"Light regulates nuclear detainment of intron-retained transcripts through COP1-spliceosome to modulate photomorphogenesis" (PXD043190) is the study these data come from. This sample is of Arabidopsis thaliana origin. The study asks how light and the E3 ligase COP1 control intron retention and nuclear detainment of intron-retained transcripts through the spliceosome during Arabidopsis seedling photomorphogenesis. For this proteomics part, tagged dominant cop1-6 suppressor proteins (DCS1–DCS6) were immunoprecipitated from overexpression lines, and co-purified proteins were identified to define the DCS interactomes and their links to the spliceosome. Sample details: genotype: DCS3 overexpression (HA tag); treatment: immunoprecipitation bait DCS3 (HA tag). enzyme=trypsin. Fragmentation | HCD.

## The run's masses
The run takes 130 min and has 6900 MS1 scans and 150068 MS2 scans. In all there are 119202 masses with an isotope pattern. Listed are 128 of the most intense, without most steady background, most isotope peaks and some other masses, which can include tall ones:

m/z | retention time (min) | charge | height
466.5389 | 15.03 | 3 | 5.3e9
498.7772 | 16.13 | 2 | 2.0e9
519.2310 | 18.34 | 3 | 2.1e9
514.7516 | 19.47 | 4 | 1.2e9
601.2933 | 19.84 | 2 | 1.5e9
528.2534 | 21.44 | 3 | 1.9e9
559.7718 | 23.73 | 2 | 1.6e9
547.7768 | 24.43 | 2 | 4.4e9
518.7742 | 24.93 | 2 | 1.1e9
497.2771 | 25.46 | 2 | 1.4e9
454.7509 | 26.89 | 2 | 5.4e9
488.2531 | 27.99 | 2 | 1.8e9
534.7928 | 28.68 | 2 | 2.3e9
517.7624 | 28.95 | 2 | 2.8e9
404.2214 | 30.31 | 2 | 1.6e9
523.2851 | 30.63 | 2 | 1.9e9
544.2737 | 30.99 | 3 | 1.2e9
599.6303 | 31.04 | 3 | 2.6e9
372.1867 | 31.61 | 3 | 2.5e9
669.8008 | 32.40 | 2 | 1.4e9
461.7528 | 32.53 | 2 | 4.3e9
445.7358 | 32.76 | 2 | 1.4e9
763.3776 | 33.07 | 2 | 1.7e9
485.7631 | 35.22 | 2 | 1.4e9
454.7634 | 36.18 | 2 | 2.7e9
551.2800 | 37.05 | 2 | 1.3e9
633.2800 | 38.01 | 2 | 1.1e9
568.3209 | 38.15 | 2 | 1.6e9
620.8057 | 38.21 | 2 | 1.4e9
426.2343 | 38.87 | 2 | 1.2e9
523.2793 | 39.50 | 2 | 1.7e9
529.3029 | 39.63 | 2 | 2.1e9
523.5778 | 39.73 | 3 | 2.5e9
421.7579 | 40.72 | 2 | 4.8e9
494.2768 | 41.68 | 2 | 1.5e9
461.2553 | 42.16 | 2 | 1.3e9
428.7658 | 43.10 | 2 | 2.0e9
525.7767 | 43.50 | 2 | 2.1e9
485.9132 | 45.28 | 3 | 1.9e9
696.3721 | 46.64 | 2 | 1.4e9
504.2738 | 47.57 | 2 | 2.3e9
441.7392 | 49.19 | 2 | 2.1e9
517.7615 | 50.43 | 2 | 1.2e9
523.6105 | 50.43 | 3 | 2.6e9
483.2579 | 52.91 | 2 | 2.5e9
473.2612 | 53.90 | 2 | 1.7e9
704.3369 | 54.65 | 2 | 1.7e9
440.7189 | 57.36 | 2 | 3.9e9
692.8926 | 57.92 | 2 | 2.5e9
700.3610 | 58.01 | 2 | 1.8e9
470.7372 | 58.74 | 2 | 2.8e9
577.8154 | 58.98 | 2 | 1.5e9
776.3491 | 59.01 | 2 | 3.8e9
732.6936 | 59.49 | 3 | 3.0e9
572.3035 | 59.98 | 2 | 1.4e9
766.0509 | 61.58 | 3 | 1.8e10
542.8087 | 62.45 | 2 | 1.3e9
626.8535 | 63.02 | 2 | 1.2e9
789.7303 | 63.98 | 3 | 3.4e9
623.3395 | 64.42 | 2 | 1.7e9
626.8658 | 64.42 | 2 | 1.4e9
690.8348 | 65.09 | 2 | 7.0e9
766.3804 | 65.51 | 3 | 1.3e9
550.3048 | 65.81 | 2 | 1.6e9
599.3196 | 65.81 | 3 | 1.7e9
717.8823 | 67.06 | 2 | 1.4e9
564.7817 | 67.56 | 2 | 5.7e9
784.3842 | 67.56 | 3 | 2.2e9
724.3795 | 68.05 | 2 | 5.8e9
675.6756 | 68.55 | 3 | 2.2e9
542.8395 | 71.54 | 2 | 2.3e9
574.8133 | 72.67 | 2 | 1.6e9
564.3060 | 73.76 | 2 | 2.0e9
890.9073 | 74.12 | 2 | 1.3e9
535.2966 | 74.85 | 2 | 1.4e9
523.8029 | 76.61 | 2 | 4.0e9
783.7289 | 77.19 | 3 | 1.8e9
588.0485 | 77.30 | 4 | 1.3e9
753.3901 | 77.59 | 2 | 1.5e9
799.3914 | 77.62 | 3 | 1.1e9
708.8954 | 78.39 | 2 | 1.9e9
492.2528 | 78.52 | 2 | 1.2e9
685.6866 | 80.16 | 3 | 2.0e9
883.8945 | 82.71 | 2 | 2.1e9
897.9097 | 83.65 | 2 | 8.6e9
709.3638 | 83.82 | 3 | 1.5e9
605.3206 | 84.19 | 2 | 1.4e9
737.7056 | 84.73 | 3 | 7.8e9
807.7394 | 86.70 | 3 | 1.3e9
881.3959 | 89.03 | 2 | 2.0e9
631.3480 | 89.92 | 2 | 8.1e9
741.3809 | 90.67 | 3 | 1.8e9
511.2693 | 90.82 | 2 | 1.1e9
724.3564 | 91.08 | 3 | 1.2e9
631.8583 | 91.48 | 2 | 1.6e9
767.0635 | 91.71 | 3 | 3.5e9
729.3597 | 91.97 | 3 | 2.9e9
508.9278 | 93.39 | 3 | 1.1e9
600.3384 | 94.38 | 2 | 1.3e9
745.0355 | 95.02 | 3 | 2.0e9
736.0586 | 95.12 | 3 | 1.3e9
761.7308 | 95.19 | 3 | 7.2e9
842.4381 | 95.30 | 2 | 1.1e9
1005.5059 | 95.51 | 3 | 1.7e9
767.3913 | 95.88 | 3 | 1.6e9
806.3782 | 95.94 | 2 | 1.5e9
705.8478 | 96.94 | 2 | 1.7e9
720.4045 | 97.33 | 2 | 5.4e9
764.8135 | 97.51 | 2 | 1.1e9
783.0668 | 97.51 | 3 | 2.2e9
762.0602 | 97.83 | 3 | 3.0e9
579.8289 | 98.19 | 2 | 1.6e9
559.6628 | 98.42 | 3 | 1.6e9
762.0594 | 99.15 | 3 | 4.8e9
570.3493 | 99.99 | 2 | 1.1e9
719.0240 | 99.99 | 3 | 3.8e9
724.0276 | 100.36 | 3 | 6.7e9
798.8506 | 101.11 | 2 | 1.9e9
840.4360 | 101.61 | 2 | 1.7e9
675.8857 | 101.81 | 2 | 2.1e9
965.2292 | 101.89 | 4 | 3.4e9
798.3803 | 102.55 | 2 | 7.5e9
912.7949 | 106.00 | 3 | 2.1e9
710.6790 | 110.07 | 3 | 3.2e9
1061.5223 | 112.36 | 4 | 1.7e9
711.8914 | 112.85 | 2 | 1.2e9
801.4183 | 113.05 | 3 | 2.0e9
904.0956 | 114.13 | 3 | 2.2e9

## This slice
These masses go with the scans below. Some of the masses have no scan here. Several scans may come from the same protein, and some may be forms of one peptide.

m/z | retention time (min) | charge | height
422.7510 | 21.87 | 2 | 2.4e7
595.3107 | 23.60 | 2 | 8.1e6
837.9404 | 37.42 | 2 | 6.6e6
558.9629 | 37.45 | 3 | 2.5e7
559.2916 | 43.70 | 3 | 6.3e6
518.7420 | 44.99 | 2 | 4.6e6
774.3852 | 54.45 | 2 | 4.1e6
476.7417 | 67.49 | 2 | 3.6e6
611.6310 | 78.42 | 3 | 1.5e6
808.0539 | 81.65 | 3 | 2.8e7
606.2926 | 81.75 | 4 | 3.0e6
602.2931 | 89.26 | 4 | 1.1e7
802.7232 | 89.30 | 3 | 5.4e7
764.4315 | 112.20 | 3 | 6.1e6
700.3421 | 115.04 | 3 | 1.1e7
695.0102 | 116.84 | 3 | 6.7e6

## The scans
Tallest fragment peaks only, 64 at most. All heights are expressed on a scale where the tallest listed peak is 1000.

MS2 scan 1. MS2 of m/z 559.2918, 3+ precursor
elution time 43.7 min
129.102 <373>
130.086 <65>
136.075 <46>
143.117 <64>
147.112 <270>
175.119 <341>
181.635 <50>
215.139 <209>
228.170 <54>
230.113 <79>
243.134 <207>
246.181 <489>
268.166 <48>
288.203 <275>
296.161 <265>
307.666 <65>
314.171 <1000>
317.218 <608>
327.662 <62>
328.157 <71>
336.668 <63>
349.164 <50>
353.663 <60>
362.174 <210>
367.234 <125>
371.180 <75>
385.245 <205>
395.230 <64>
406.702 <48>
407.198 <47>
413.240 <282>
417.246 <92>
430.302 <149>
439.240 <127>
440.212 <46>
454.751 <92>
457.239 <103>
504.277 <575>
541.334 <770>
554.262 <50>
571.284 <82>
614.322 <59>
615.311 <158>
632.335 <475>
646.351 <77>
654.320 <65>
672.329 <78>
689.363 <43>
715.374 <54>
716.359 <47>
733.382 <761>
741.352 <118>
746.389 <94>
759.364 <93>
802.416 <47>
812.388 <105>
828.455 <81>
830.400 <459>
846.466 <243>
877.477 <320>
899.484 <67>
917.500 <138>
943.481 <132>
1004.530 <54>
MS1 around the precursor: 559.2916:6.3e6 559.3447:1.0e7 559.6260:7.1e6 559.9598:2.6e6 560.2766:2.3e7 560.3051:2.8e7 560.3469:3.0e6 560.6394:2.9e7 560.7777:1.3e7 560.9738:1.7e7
Proposed sequence: KN[Deamidated]NVNTSALTQSEIR (70%) or KNN[Deamidated]VNTSALTQSEIR (25%)
Localization is not certain.
From: Pre-mRNA-processing-splicing factor 8A (PRP8A, Q9SSD2)
Ions assigned for the leading candidate: 175.119 (y1) | 288.203 (y2) | 417.246 (y3) | 504.277 (y4) | 632.335 (y5) | 733.382 (y6) | 846.466 (y7) | 917.500 (y8) | 1004.530 (y9) | 457.239 (b4) | 571.284 (b5) | 672.329 (b6) | 336.668 (b6(2+)) | 759.364 (b7) | 830.400 (b8) | 943.481 (b9) | 614.322 (y5-18) | 615.311 (y5-17) | 307.666 (y5-18(2+)) | 715.374 (y6-18) | 716.359 (y6-17) | 828.455 (y7-18) | 440.212 (b4-17) | 554.262 (b5-17) | 654.320 (b6-18) | 327.662 (b6-18(2+)) | 328.157 (b6-17(2+)) | 741.352 (b7-18) | 371.180 (b7-18(2+)) | 812.388 (b8-18) | 406.702 (b8-18(2+)) | 215.139 (LT internal) | 230.113 (TQ internal) | 243.134 (EI internal)

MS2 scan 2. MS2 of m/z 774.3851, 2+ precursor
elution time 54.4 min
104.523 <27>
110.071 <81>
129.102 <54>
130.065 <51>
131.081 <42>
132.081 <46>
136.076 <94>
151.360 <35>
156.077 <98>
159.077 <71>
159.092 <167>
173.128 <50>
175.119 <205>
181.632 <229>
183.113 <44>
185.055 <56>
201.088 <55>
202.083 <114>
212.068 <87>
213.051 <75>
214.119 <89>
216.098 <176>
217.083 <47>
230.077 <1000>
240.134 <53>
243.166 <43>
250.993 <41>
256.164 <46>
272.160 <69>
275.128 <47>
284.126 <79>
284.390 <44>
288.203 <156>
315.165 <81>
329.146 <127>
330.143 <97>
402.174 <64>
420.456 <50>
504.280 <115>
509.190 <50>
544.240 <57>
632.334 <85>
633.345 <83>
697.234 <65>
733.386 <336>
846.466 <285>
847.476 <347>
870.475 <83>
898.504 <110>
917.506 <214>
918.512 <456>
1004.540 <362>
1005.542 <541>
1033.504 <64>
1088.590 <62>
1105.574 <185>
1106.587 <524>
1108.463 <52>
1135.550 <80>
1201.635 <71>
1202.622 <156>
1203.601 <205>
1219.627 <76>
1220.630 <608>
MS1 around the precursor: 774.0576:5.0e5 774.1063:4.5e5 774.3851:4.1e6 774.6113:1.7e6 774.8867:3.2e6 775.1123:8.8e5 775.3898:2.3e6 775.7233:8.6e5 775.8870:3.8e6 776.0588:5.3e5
Proposed sequence: N[Deamidated]NVNTSALTQSEIR (50%) or NN[Deamidated]VNTSALTQSEIR (50%)
Localization is not certain.
From: Pre-mRNA-processing-splicing factor 8A (PRP8A, Q9SSD2)
Ions assigned for the leading candidate: 175.119 (y1) | 288.203 (y2) | 504.280 (y4) | 632.334 (y5) | 733.386 (y6) | 846.466 (y7) | 917.506 (y8) | 1004.540 (y9) | 1105.574 (y10) | 1219.627 (y11) | 230.077 (b2) | 329.146 (b3) | 544.240 (b5) | 212.068 (b2-18) | 213.051 (b2-17) | 202.083 (a2) | 131.081 (SA-28 internal) | 159.077 (SA internal) | 214.119 (NV internal) | 216.098 (NT internal) | 217.083 (SE internal) | 272.160 (SAL internal) | 315.165 (VNT internal)

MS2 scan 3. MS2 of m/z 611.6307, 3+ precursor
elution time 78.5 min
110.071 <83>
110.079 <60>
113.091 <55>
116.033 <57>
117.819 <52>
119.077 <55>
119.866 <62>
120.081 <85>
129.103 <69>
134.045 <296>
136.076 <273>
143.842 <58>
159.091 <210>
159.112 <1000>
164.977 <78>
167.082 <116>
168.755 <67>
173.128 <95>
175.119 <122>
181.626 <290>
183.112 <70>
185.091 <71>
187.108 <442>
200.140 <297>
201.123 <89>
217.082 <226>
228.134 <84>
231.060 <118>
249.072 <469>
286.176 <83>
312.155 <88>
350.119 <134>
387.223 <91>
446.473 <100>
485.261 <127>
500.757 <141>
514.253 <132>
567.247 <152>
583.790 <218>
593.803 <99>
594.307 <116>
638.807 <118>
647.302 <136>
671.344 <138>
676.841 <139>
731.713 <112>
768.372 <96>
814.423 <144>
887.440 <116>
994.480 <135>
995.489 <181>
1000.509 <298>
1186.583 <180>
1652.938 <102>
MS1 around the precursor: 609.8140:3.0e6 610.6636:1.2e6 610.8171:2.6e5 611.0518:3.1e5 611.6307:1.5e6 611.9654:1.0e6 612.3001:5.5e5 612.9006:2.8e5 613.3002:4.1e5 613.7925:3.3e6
Proposed sequence: SVVTEPHHIWPSLTDD (99%)
From: Pre-mRNA-processing-splicing factor 8A (PRP8A, Q9SSD2)
Ions assigned: 134.045 (y1) | 249.072 (y2) | 350.119 (y3) | 187.108 (b2) | 286.176 (b3) | 387.223 (b4) | 887.440 (b8) | 593.803 (b10(2+)) | 116.033 (y1-18) | 231.060 (y2-18) | 676.841 (b12-18(2+)) | 159.112 (a2) | 167.082 (PS-18 internal) | 173.128 (VT-28 internal) | 183.112 (VT-18 internal) | 185.091 (PS internal) | 201.123 (VT internal) | 217.082 (TD internal) | 485.261 (PHHI internal) | 514.253 (PSLTD internal) | 671.344 (PHHIW internal) | 110.071 (immonium H) | 159.091 (immonium W) | 594.307 (b10(2+) isotope)

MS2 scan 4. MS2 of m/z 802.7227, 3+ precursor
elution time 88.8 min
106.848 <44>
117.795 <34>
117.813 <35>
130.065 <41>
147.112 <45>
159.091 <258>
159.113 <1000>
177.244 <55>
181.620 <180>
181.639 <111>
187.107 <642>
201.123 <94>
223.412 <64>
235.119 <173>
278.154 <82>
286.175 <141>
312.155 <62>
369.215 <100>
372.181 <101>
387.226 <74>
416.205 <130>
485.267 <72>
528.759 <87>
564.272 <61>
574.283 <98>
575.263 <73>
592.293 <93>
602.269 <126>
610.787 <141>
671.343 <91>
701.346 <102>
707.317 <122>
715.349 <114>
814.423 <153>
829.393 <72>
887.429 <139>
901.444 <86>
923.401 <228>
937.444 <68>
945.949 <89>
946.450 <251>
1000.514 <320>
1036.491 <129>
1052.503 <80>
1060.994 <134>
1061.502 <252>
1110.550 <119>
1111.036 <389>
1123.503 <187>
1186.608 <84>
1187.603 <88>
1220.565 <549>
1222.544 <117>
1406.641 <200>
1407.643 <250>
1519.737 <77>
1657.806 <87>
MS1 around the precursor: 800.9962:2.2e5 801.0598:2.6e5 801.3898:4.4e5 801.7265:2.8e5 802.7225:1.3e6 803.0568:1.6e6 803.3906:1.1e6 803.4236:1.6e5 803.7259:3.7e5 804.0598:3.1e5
Compared with scan 3, this peptide measures about 573.28 Da heavier. Shared peaks include scan 3's b2, b3, b4 and b8. Moved by the same mass: that scan's y1 to 707.317 (y5 here), y3 to 923.401 (y7 here).
Proposed sequence: SVVTEPHHIWPSLTDDQWMK (99%)
From: Pre-mRNA-processing-splicing factor 8A (PRP8A, Q9SSD2)
Ions assigned: 147.112 (y1) | 278.154 (y2) | 592.293 (y4) | 707.317 (y5) | 923.401 (y7) | 1036.491 (y8) | 1123.503 (y9) | 1220.565 (y10) | 610.787 (y10(2+)) | 1406.641 (y11) | 1519.737 (y12) | 945.949 (y15(2+)) | 1060.994 (y17(2+)) | 1110.550 (y18(2+)) | 187.107 (b2) | 286.175 (b3) | 387.226 (b4) | 887.429 (b8) | 1000.514 (b9) | 1186.608 (b10) | 574.283 (y4-18) | 575.263 (y4-17) | 602.269 (y10-17(2+)) | 937.444 (y15-17(2+)) | 1052.503 (y17-17(2+)) | 369.215 (b4-18) | 159.113 (a2) | 201.123 (VT internal) | 235.119 (PH internal) | 372.181 (PHH internal) | 671.343 (PHHIW internal) | 159.091 (immonium W) | 1061.502 (y17(2+) isotope) | 1187.603 (b10 isotope) | 1407.643 (y11 isotope)

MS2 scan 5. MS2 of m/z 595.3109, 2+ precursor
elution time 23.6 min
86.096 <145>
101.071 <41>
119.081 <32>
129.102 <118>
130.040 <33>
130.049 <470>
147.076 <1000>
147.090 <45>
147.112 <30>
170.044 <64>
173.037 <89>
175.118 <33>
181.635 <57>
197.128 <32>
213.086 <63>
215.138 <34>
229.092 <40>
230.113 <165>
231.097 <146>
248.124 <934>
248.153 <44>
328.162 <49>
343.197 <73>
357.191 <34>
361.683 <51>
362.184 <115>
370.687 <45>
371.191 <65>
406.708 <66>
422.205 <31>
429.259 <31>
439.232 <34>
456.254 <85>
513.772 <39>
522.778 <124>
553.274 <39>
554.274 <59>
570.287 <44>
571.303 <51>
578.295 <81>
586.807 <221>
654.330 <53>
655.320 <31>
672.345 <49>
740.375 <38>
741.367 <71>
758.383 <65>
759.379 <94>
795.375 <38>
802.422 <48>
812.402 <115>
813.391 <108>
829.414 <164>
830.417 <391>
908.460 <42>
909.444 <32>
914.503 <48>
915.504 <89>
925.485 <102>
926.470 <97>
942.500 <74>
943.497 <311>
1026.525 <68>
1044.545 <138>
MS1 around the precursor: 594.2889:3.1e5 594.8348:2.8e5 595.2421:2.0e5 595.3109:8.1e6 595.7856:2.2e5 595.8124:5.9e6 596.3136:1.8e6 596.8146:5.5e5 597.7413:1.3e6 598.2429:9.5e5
Proposed sequence: KNNVNTSALTQ (99%)
From: Pre-mRNA-processing-splicing factor 8A (PRP8A, Q9SSD2)
Ions assigned: 147.076 (y1) | 248.124 (y2) | 357.191 (b3) | 456.254 (b4) | 758.383 (b7) | 829.414 (b8) | 942.500 (b9) | 130.049 (y1-17) | 230.113 (y2-18) | 231.097 (y2-17) | 343.197 (y3-18) | 439.232 (b4-17) | 553.274 (b5-17) | 740.375 (b7-18) | 370.687 (b7-18(2+)) | 1026.525 (b10-17) | 914.503 (a9) | 197.128 (LT-18 internal) | 215.138 (LT internal) | 229.092 (NN internal) | 328.162 (NNV internal) | 86.096 (immonium L/I) | 101.071 (immonium Q)

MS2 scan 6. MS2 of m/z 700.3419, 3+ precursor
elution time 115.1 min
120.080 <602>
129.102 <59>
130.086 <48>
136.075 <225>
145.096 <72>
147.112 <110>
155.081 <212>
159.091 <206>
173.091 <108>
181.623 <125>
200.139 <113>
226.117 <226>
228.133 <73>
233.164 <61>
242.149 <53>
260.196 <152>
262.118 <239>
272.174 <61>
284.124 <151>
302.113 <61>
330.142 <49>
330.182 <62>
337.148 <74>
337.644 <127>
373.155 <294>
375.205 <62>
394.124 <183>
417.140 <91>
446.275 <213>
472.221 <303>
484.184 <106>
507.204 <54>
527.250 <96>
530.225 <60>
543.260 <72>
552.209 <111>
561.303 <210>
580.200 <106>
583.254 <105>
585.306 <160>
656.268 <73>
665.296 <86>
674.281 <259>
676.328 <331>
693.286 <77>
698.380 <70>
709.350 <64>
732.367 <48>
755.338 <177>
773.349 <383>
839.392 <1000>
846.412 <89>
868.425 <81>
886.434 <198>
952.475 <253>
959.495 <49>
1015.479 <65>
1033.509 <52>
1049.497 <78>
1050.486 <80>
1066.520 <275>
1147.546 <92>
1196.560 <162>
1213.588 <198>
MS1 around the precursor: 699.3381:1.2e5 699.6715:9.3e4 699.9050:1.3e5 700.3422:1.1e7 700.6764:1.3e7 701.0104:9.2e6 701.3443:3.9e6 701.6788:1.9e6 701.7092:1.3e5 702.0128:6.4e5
Proposed sequence: ATEPQM[Oxidation]VLFNIYDDWLK (99%)
From: Pre-mRNA-processing-splicing factor 8A (PRP8A, Q9SSD2)
Ions assigned: 147.112 (y1) | 260.196 (y2) | 446.275 (y3) | 561.303 (y4) | 676.328 (y5) | 839.392 (y6) | 952.475 (y7) | 1066.520 (y8) | 1213.588 (y9) | 173.091 (b2) | 527.250 (b5) | 674.281 (b6) | 773.349 (b7) | 886.434 (b8) | 1033.509 (b9) | 1147.546 (b10) | 129.102 (y1-18) | 130.086 (y1-17) | 1049.497 (y8-17) | 1196.560 (y9-17) | 155.081 (b2-18) | 284.124 (b3-18) | 656.268 (b6-18) | 709.350 (b7-64) | 755.338 (b7-18) | 868.425 (b8-18) | 1015.479 (b9-18) | 145.096 (a2) | 200.139 (NI-28 internal) | 226.117 (PQ internal) | 228.133 (NI internal) | 262.118 (FN internal) | 302.113 (DW internal) | 373.155 (PQM[Oxidation] internal) | 375.205 (LFN internal) | 394.124 (YDD internal) | 417.140 (DDW internal) | 472.221 (PQM[Oxidation]V internal) | 530.225 (DDWL internal) | 580.200 (YDDW internal) | 585.306 (PQM[Oxidation]VL internal) | 120.080 (immonium F) | 136.075 (immonium Y) | 159.091 (immonium W)

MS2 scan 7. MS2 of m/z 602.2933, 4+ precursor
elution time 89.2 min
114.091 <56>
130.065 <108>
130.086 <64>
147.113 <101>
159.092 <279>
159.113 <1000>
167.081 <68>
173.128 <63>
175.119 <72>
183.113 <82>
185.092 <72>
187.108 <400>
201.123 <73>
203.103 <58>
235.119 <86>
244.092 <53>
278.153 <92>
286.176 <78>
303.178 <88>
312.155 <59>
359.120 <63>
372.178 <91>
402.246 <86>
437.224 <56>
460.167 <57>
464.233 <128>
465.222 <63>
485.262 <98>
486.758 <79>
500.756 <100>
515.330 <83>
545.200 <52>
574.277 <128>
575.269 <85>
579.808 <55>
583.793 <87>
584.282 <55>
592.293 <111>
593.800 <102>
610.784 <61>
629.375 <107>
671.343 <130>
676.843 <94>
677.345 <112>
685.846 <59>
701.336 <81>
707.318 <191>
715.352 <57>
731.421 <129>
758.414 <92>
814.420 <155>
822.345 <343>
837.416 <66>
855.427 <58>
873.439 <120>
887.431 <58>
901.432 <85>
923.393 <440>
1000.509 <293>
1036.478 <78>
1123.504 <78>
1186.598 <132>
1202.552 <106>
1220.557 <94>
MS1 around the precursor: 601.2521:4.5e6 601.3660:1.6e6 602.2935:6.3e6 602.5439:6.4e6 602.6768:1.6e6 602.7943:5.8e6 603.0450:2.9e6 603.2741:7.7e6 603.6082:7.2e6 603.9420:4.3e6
The same neutral mass as scan 4, in a different charge state and at about the same time. Recurring here: scan 4's y2, y4, y5, y7, y8, y9, y10 and y10(2+).
Proposed sequence: SVVTEPHHIWPSLTDDQWMK (99%)
From: Pre-mRNA-processing-splicing factor 8A (PRP8A, Q9SSD2)
Ions assigned: 147.113 (y1) | 278.153 (y2) | 464.233 (y3) | 592.293 (y4) | 707.318 (y5) | 822.345 (y6) | 923.393 (y7) | 1036.478 (y8) | 1123.504 (y9) | 1220.557 (y10) | 610.784 (y10(2+)) | 187.108 (b2) | 286.176 (b3) | 887.431 (b8) | 1186.598 (b10) | 593.800 (b10(2+)) | 685.846 (b12(2+)) | 130.086 (y1-17) | 574.277 (y4-18) | 575.269 (y4-17) | 1202.552 (y10-18) | 676.843 (b12-18(2+)) | 159.113 (a2) | 167.081 (PS-18 internal) | 173.128 (VT-28 internal) | 183.113 (VT-18 internal) | 185.092 (PS internal) | 201.123 (VT internal) | 235.119 (PH internal) | 244.092 (DQ internal) | 359.120 (DDQ internal) | 372.178 (PHH internal) | 460.167 (TDDQ internal) | 485.262 (PHHI internal) | 545.200 (DDQW internal) | 671.343 (PHHIW internal) | 159.092 (immonium W) | 677.345 (b12-18(2+) isotope)

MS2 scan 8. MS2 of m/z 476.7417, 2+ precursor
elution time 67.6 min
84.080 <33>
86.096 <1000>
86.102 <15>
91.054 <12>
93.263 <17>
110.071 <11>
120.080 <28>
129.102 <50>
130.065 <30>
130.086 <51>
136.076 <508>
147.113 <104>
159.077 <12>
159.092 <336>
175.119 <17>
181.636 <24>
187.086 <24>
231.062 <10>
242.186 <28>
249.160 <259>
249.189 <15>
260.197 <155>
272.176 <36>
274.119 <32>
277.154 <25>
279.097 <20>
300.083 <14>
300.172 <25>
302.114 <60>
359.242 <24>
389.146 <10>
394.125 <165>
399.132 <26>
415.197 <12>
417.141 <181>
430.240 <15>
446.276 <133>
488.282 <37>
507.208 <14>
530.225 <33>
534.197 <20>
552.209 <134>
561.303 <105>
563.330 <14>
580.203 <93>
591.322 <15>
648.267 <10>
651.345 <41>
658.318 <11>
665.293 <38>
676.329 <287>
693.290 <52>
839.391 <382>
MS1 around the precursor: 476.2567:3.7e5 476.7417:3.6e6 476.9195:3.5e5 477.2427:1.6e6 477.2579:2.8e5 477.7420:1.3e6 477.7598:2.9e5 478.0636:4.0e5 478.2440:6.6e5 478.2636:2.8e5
Relative to scan 6, the neutral mass is about 1146.54 Da lighter. Shared peaks include scan 6's y1, y2, y3, y4, y5 and y6.
Proposed sequence: IYDDWLK (99%)
From: Pre-mRNA-processing-splicing factor 8A (PRP8A, Q9SSD2)
Ions assigned: 147.113 (y1) | 260.197 (y2) | 446.276 (y3) | 561.303 (y4) | 676.329 (y5) | 839.391 (y6) | 277.154 (b2) | 507.208 (b4) | 693.290 (b5) | 129.102 (y1-18) | 130.086 (y1-17) | 242.186 (y2-18) | 658.318 (y5-18) | 249.160 (a2) | 665.293 (a5) | 231.062 (DD internal) | 272.176 (WL-28 internal) | 274.119 (DW-28 internal) | 279.097 (YD internal) | 300.172 (WL internal) | 302.114 (DW internal) | 394.125 (YDD internal) | 415.197 (DWL internal) | 417.141 (DDW internal) | 530.225 (DDWL internal) | 580.203 (YDDW internal) | 84.080 (immonium K-17) | 86.096 (immonium L/I) | 136.076 (immonium Y) | 159.092 (immonium W)

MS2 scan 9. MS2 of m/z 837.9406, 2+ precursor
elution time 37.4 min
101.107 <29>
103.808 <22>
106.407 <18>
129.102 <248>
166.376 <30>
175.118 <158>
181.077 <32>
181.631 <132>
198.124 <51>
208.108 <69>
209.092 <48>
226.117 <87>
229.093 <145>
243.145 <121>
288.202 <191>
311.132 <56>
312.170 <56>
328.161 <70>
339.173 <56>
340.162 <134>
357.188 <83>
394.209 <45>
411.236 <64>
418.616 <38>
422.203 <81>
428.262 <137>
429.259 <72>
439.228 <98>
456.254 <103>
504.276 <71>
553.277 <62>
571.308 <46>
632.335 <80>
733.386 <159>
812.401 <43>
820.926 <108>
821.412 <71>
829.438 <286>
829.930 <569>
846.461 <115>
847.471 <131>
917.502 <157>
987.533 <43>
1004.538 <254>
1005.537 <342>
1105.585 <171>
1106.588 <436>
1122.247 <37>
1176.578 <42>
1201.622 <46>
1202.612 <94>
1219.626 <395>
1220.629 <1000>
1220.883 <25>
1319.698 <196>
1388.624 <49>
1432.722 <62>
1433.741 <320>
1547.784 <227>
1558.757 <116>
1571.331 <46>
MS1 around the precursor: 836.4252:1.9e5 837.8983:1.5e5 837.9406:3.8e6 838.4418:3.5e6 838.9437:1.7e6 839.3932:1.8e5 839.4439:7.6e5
Against scan 5, the neutral mass is about 485.26 Da heavier. The peaks in common include scan 5's b3 and b4. Shifted by that mass: scan 5's y1 to 632.335 (y5 here), y2 to 733.386 (y6 here).
Proposed sequence: KNNVNTSALTQSEIR (99%)
From: Pre-mRNA-processing-splicing factor 8A (PRP8A, Q9SSD2)
Ions assigned: 175.118 (y1) | 288.202 (y2) | 504.276 (y4) | 632.335 (y5) | 733.386 (y6) | 846.461 (y7) | 917.502 (y8) | 1004.538 (y9) | 1105.585 (y10) | 1219.626 (y11) | 1432.722 (y13) | 243.145 (b2) | 357.188 (b3) | 456.254 (b4) | 1201.622 (y11-18) | 226.117 (b2-17) | 339.173 (b3-18) | 340.162 (b3-17) | 439.228 (b4-17) | 553.277 (b5-17) | 101.107 (a1) | 428.262 (a4) | 328.161 (NNV internal)

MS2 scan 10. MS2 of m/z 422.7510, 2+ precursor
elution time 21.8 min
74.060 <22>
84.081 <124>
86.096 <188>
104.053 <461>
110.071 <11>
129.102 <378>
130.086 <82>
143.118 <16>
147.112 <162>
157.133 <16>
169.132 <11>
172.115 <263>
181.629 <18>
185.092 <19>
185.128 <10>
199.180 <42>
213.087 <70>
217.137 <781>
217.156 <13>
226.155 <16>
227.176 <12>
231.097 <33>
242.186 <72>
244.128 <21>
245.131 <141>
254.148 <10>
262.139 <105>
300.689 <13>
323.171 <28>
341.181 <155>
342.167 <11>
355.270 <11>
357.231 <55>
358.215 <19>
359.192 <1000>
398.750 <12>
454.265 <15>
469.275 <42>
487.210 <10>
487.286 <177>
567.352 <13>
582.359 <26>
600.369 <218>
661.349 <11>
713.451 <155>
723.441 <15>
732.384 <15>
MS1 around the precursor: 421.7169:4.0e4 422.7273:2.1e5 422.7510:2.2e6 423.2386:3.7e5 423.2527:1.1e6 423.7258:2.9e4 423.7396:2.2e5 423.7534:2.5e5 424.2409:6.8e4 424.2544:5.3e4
Proposed sequence: MLLKPDK (99%)
From: Pre-mRNA-processing-splicing factor 8A (PRP8A, Q9SSD2)
Ions assigned: 147.112 (y1) | 262.139 (y2) | 359.192 (y3) | 487.286 (y4) | 600.369 (y5) | 300.689 (y5(2+)) | 713.451 (y6) | 357.231 (y6(2+)) | 245.131 (b2) | 358.215 (b3) | 129.102 (y1-18) | 130.086 (y1-17) | 244.128 (y2-18) | 341.181 (y3-18) | 342.167 (y3-17) | 469.275 (y4-18) | 582.359 (y5-18) | 217.137 (a2) | 185.092 (PD-28 internal) | 199.180 (LL-28 internal) | 213.087 (PD internal) | 226.155 (KP internal) | 227.176 (LL internal) | 242.186 (LK internal) | 355.270 (LLK internal) | 454.265 (LKPD internal) | 84.081 (immonium K-17) | 86.096 (immonium L/I) | 104.053 (immonium M)

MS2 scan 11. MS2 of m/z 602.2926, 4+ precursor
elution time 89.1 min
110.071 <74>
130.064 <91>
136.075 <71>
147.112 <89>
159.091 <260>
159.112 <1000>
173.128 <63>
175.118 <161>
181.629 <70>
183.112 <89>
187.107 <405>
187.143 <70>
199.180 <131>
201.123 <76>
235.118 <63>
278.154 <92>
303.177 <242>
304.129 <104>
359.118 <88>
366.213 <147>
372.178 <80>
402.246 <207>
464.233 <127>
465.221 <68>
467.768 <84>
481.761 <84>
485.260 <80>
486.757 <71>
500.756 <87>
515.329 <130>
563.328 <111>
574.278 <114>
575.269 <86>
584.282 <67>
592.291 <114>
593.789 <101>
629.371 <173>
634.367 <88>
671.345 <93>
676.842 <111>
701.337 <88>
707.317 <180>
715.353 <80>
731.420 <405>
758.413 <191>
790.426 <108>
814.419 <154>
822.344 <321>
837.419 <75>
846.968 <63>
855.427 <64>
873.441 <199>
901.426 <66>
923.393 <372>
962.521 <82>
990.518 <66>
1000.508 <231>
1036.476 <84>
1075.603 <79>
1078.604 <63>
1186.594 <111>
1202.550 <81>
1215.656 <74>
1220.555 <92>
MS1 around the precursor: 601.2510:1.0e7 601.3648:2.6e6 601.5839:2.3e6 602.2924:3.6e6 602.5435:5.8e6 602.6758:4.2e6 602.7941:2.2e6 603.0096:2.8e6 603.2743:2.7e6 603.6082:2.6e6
Same precursor as scan 7 and at about the same time. The peaks in common include scan 7's y2, y3, y4, y5, y6, y7, y8 and y10.
Proposed sequence: SVVTEPHHIWPSLTDDQWMK (99%)
From: Pre-mRNA-processing-splicing factor 8A (PRP8A, Q9SSD2)
Ions assigned: 147.112 (y1) | 278.154 (y2) | 464.233 (y3) | 592.291 (y4) | 707.317 (y5) | 822.344 (y6) | 923.393 (y7) | 1036.476 (y8) | 1220.555 (y10) | 187.107 (b2) | 1000.508 (b9) | 500.756 (b9(2+)) | 1186.594 (b10) | 574.278 (y4-18) | 575.269 (y4-17) | 1202.550 (y10-18) | 676.842 (b12-18(2+)) | 159.112 (a2) | 173.128 (VT-28 internal) | 183.112 (VT-18 internal) | 201.123 (VT internal) | 235.118 (PH internal) | 359.118 (DDQ internal) | 372.178 (PHH internal) | 485.260 (PHHI internal) | 671.345 (PHHIW internal) | 110.071 (immonium H) | 159.091 (immonium W)

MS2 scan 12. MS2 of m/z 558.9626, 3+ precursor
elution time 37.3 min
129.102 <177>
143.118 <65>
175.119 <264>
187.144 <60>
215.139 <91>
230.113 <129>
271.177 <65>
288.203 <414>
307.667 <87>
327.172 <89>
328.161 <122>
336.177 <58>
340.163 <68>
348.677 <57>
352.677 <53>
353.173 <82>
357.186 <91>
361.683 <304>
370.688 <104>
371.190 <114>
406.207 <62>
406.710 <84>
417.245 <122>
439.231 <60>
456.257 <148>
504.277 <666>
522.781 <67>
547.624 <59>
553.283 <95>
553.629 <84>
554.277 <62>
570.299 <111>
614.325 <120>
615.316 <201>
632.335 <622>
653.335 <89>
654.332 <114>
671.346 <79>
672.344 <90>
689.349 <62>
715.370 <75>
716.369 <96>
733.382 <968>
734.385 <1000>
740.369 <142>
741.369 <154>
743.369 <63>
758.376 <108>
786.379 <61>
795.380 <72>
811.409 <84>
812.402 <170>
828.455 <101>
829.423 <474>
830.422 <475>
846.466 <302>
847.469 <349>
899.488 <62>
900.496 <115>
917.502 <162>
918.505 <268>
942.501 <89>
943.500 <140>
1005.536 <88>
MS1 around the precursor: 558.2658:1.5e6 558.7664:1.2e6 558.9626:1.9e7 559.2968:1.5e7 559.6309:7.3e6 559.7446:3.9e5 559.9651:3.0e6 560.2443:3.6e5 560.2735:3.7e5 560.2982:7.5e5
The same neutral mass as scan 9, in a different charge state and at about the same time. Shared peaks include that scan's b4, y1, y2, y4, y5, y6, y7 and y8.
Proposed sequence: KNNVNTSALTQSEIR (99%)
From: Pre-mRNA-processing-splicing factor 8A (PRP8A, Q9SSD2)
Ions assigned: 175.119 (y1) | 288.203 (y2) | 417.245 (y3) | 504.277 (y4) | 632.335 (y5) | 733.382 (y6) | 846.466 (y7) | 917.502 (y8) | 357.186 (b3) | 456.257 (b4) | 570.299 (b5) | 671.346 (b6) | 336.177 (b6(2+)) | 758.376 (b7) | 829.423 (b8) | 942.501 (b9) | 271.177 (y2-17) | 614.325 (y5-18) | 615.316 (y5-17) | 307.667 (y5-18(2+)) | 715.370 (y6-18) | 828.455 (y7-18) | 899.488 (y8-18) | 340.163 (b3-17) | 439.231 (b4-17) | 653.335 (b6-18) | 327.172 (b6-18(2+)) | 740.369 (b7-18) | 370.688 (b7-18(2+)) | 811.409 (b8-18) | 406.207 (b8-18(2+)) | 553.283 (precursor-17(3+)) | 187.144 (LT-28 internal) | 215.139 (LT internal) | 230.113 (TQ internal) | 328.161 (NNV internal) | 830.422 (b8 isotope)

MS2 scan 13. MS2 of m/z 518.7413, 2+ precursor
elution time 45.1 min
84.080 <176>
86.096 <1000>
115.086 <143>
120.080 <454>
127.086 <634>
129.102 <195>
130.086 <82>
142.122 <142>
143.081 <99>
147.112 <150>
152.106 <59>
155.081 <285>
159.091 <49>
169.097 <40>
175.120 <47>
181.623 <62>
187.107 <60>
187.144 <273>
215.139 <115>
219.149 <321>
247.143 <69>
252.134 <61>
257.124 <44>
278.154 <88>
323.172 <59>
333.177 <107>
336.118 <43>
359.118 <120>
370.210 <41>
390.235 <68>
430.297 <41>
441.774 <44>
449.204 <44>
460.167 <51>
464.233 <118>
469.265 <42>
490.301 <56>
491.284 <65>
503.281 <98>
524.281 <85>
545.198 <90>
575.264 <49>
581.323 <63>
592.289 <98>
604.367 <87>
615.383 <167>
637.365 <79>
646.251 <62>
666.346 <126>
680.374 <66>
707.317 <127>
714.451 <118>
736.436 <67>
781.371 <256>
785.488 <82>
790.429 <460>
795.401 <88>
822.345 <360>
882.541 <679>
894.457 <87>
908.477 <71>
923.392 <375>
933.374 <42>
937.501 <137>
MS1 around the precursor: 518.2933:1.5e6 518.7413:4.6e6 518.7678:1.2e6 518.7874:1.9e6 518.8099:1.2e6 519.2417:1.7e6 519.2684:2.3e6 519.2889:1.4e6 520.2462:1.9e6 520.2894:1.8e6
Compared with scan 11, the neutral mass is about 1369.67 Da lighter. The peaks in common include that scan's y1, y2, y3, y4, y5, y6 and y7.
Proposed sequence: LTDDQWMK (99%)
From: Pre-mRNA-processing-splicing factor 8A (PRP8A, Q9SSD2) (or a close relative)
Ions assigned: 147.112 (y1) | 278.154 (y2) | 464.233 (y3) | 592.289 (y4) | 707.317 (y5) | 822.345 (y6) | 923.392 (y7) | 215.139 (b2) | 129.102 (y1-18) | 130.086 (y1-17) | 575.264 (y4-17) | 187.144 (a2) | 359.118 (DDQ internal) | 460.167 (TDDQ internal) | 545.198 (DDQW internal) | 84.080 (immonium K-17) | 86.096 (immonium L/I) | 159.091 (immonium W)

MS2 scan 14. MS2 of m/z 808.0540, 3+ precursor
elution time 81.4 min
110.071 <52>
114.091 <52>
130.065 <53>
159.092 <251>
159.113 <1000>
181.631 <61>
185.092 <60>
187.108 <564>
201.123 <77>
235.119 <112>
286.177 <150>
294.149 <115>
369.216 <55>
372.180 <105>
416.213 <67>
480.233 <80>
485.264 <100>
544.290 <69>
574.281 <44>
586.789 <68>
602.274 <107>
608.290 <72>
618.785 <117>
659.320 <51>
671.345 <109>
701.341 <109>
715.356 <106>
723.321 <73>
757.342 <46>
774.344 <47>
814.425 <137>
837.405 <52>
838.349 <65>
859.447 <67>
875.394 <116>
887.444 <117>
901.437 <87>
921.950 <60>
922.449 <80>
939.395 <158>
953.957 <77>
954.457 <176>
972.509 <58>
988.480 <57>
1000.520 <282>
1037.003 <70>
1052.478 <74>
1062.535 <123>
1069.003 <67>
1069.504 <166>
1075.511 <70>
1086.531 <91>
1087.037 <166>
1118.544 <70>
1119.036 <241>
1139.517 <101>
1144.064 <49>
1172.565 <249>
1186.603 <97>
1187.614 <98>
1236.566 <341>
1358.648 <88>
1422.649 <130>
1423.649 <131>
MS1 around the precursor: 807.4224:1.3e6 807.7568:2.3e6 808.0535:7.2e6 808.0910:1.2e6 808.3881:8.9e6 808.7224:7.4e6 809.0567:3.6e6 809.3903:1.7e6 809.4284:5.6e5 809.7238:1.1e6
Against scan 4, the neutral mass is about 15.99 Da heavier. Shared peaks include scan 4's b2, b3, b8, b9 and b10. Moved by the same mass: scan 4's y2 to 294.149, y4 to 608.290, y5 to 723.321, y7 to 939.395, y8 to 1052.478.
Proposed sequence: SVVTEPHHIWPSLTDDQWM[Oxidation]K (99%)
From: Pre-mRNA-processing-splicing factor 8A (PRP8A, Q9SSD2)
Ions assigned: 294.149 (y2) | 480.233 (y3) | 608.290 (y4) | 723.321 (y5) | 838.349 (y6) | 939.395 (y7) | 1052.478 (y8) | 1139.517 (y9) | 1236.566 (y10) | 618.785 (y10(2+)) | 1422.649 (y11) | 953.957 (y15(2+)) | 1069.003 (y17(2+)) | 1118.544 (y18(2+)) | 187.108 (b2) | 286.177 (b3) | 887.444 (b8) | 1000.520 (b9) | 1186.603 (b10) | 544.290 (y4-64) | 659.320 (y5-64) | 774.344 (y6-64) | 875.394 (y7-64) | 988.480 (y8-64) | 1075.511 (y9-64) | 1172.565 (y10-64) | 586.789 (y10-64(2+)) | 1358.648 (y11-64) | 1037.003 (y17-64(2+)) | 1086.531 (y18-64(2+)) | 369.216 (b4-18) | 159.113 (a2) | 859.447 (a8) | 185.092 (PS internal) | 201.123 (VT internal) | 235.119 (PH internal) | 372.180 (PHH internal) | 485.264 (PHHI internal) | 671.345 (PHHIW internal) | 110.071 (immonium H) | 159.092 (immonium W) | 1069.504 (y17(2+) isotope) | 1087.037 (y18-64(2+) isotope) | 1187.614 (b10 isotope) | 1423.649 (y11 isotope)

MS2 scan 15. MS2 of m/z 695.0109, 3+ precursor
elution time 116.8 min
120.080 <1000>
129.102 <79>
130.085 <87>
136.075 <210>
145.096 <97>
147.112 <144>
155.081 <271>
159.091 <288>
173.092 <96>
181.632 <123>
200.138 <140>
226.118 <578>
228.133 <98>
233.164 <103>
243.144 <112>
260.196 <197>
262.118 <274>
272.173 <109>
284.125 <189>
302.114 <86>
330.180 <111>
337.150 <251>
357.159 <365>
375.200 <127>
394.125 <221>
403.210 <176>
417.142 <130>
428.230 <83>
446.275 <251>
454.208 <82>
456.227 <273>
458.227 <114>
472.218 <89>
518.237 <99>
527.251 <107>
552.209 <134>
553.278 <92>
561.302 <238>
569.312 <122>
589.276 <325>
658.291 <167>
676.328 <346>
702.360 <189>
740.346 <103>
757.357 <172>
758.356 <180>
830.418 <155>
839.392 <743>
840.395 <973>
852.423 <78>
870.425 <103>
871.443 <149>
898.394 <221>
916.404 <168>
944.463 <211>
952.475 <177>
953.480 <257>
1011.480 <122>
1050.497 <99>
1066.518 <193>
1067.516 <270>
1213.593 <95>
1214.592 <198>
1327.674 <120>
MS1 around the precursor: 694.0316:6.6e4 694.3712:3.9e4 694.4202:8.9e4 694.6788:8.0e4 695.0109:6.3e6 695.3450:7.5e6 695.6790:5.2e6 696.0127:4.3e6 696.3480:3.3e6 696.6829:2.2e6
Against scan 6, this peptide measures about 15.99 Da lighter. Recurring here: scan 6's y2, y3, y4, y5, y6, y7, y8 and y9. Shifted by that mass: scan 6's b6 to 658.291, b7 to 757.357.
Proposed sequence: ATEPQMVLFNIYDDWLK (99%)
From: Pre-mRNA-processing-splicing factor 8A (PRP8A, Q9SSD2)
Ions assigned: 147.112 (y1) | 260.196 (y2) | 446.275 (y3) | 561.302 (y4) | 676.328 (y5) | 839.392 (y6) | 952.475 (y7) | 1066.518 (y8) | 1213.593 (y9) | 173.092 (b2) | 658.291 (b6) | 757.357 (b7) | 129.102 (y1-18) | 130.085 (y1-17) | 155.081 (b2-18) | 284.125 (b3-18) | 852.423 (b8-18) | 145.096 (a2) | 357.159 (PQM internal) | 375.200 (LFN internal) | 394.125 (YDD internal) | 417.142 (DDW internal) | 456.227 (PQMV internal) | 569.312 (PQMVL internal) | 120.080 (immonium F) | 136.075 (immonium Y) | 159.091 (immonium W)

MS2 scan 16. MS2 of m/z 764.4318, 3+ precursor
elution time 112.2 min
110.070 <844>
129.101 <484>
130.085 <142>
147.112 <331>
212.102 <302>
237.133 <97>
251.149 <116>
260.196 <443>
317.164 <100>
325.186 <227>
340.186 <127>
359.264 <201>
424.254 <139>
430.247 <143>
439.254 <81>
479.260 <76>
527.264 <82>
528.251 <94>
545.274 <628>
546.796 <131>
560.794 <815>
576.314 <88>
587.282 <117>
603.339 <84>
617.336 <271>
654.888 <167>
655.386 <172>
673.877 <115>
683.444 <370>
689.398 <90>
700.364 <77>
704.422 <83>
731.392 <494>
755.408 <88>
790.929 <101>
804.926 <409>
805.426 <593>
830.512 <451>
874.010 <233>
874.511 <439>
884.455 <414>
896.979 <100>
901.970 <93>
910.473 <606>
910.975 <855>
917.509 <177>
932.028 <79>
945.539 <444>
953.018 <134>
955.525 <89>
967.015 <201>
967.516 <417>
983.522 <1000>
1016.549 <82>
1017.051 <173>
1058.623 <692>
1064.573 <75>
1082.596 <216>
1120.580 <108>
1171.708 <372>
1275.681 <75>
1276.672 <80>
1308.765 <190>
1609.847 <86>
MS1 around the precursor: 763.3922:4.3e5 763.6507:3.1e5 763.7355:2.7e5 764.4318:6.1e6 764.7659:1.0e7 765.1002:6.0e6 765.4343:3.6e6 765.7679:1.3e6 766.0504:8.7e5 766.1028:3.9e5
Proposed sequence: KGMLDPLEVHLLDFPNIVIK (99%)
From: Pre-mRNA-processing-splicing factor 8A (PRP8A, Q9SSD2) (or a close relative)
Ions assigned: 147.112 (y1) | 260.196 (y2) | 359.264 (y3) | 683.444 (y6) | 830.512 (y7) | 945.539 (y8) | 1058.623 (y9) | 1171.708 (y10) | 1308.765 (y11) | 654.888 (y11(2+)) | 704.422 (y12(2+)) | 874.010 (y15(2+)) | 317.164 (b3) | 430.247 (b4) | 545.274 (b5) | 755.408 (b7) | 884.455 (b8) | 983.522 (b9) | 1120.580 (b10) | 560.794 (b10(2+)) | 617.336 (b11(2+)) | 673.877 (b12(2+)) | 731.392 (b13(2+)) | 804.926 (b14(2+)) | 910.473 (b16(2+)) | 967.015 (b17(2+)) | 1016.549 (b18(2+)) | 129.101 (y1-18) | 130.085 (y1-17) | 527.264 (b5-18) | 528.251 (b5-17) | 1064.573 (b19-17(2+)) | 955.525 (a9) | 212.102 (PN internal) | 237.133 (VH internal) | 251.149 (HL internal) | 325.186 (PNI internal) | 340.186 (PLE internal) | 424.254 (PNIV internal) | 439.254 (LDPL internal) | 479.260 (LEVH internal) | 576.314 (PLEVH internal) | 689.398 (PLEVHL internal) | 110.070 (immonium H) | 655.386 (y11(2+) isotope) | 805.426 (b14(2+) isotope) | 874.511 (y15(2+) isotope) | 910.975 (b16(2+) isotope) | 967.516 (b17(2+) isotope) | 1017.051 (b18(2+) isotope)

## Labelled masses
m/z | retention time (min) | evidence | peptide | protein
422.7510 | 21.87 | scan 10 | MLLKPDK | PRP8A
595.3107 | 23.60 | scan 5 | KNNVNTSALTQ | PRP8A
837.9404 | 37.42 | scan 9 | KNNVNTSALTQSEIR | PRP8A
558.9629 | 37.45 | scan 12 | KNNVNTSALTQSEIR | PRP8A
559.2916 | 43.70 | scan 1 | KN[Deamidated]NVNTSALTQSEIR (site uncertain) | PRP8A
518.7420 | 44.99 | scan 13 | LTDDQWMK | PRP8A (or a close relative)
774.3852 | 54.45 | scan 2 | N[Deamidated]NVNTSALTQSEIR (site uncertain) | PRP8A
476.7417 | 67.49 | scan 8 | IYDDWLK | PRP8A
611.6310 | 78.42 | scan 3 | SVVTEPHHIWPSLTDD | PRP8A
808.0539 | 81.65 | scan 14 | SVVTEPHHIWPSLTDDQWM[Oxidation]K | PRP8A
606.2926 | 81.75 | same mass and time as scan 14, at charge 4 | SVVTEPHHIWPSLTDDQWM[Oxidation]K | PRP8A
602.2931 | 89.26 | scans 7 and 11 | SVVTEPHHIWPSLTDDQWMK | PRP8A
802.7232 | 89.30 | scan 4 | SVVTEPHHIWPSLTDDQWMK | PRP8A
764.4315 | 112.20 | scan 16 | KGMLDPLEVHLLDFPNIVIK | PRP8A (or a close relative)
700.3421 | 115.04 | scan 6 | ATEPQM[Oxidation]VLFNIYDDWLK | PRP8A
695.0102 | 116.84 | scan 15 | ATEPQMVLFNIYDDWLK | PRP8A

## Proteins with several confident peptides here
- Scans 1, 2, 3, 4, 5, 6, 7, 8, 9, 10, 11, 12, 13, 14, 15 and 16: 10 peptides of Pre-mRNA-processing-splicing factor 8A (PRP8A, Q9SSD2). These scans cover residues 1890-1909, 1933-1949, 1976-2002 and 2018-2032 of its 2359 residues. 2 of the peptides could also come from a close relative.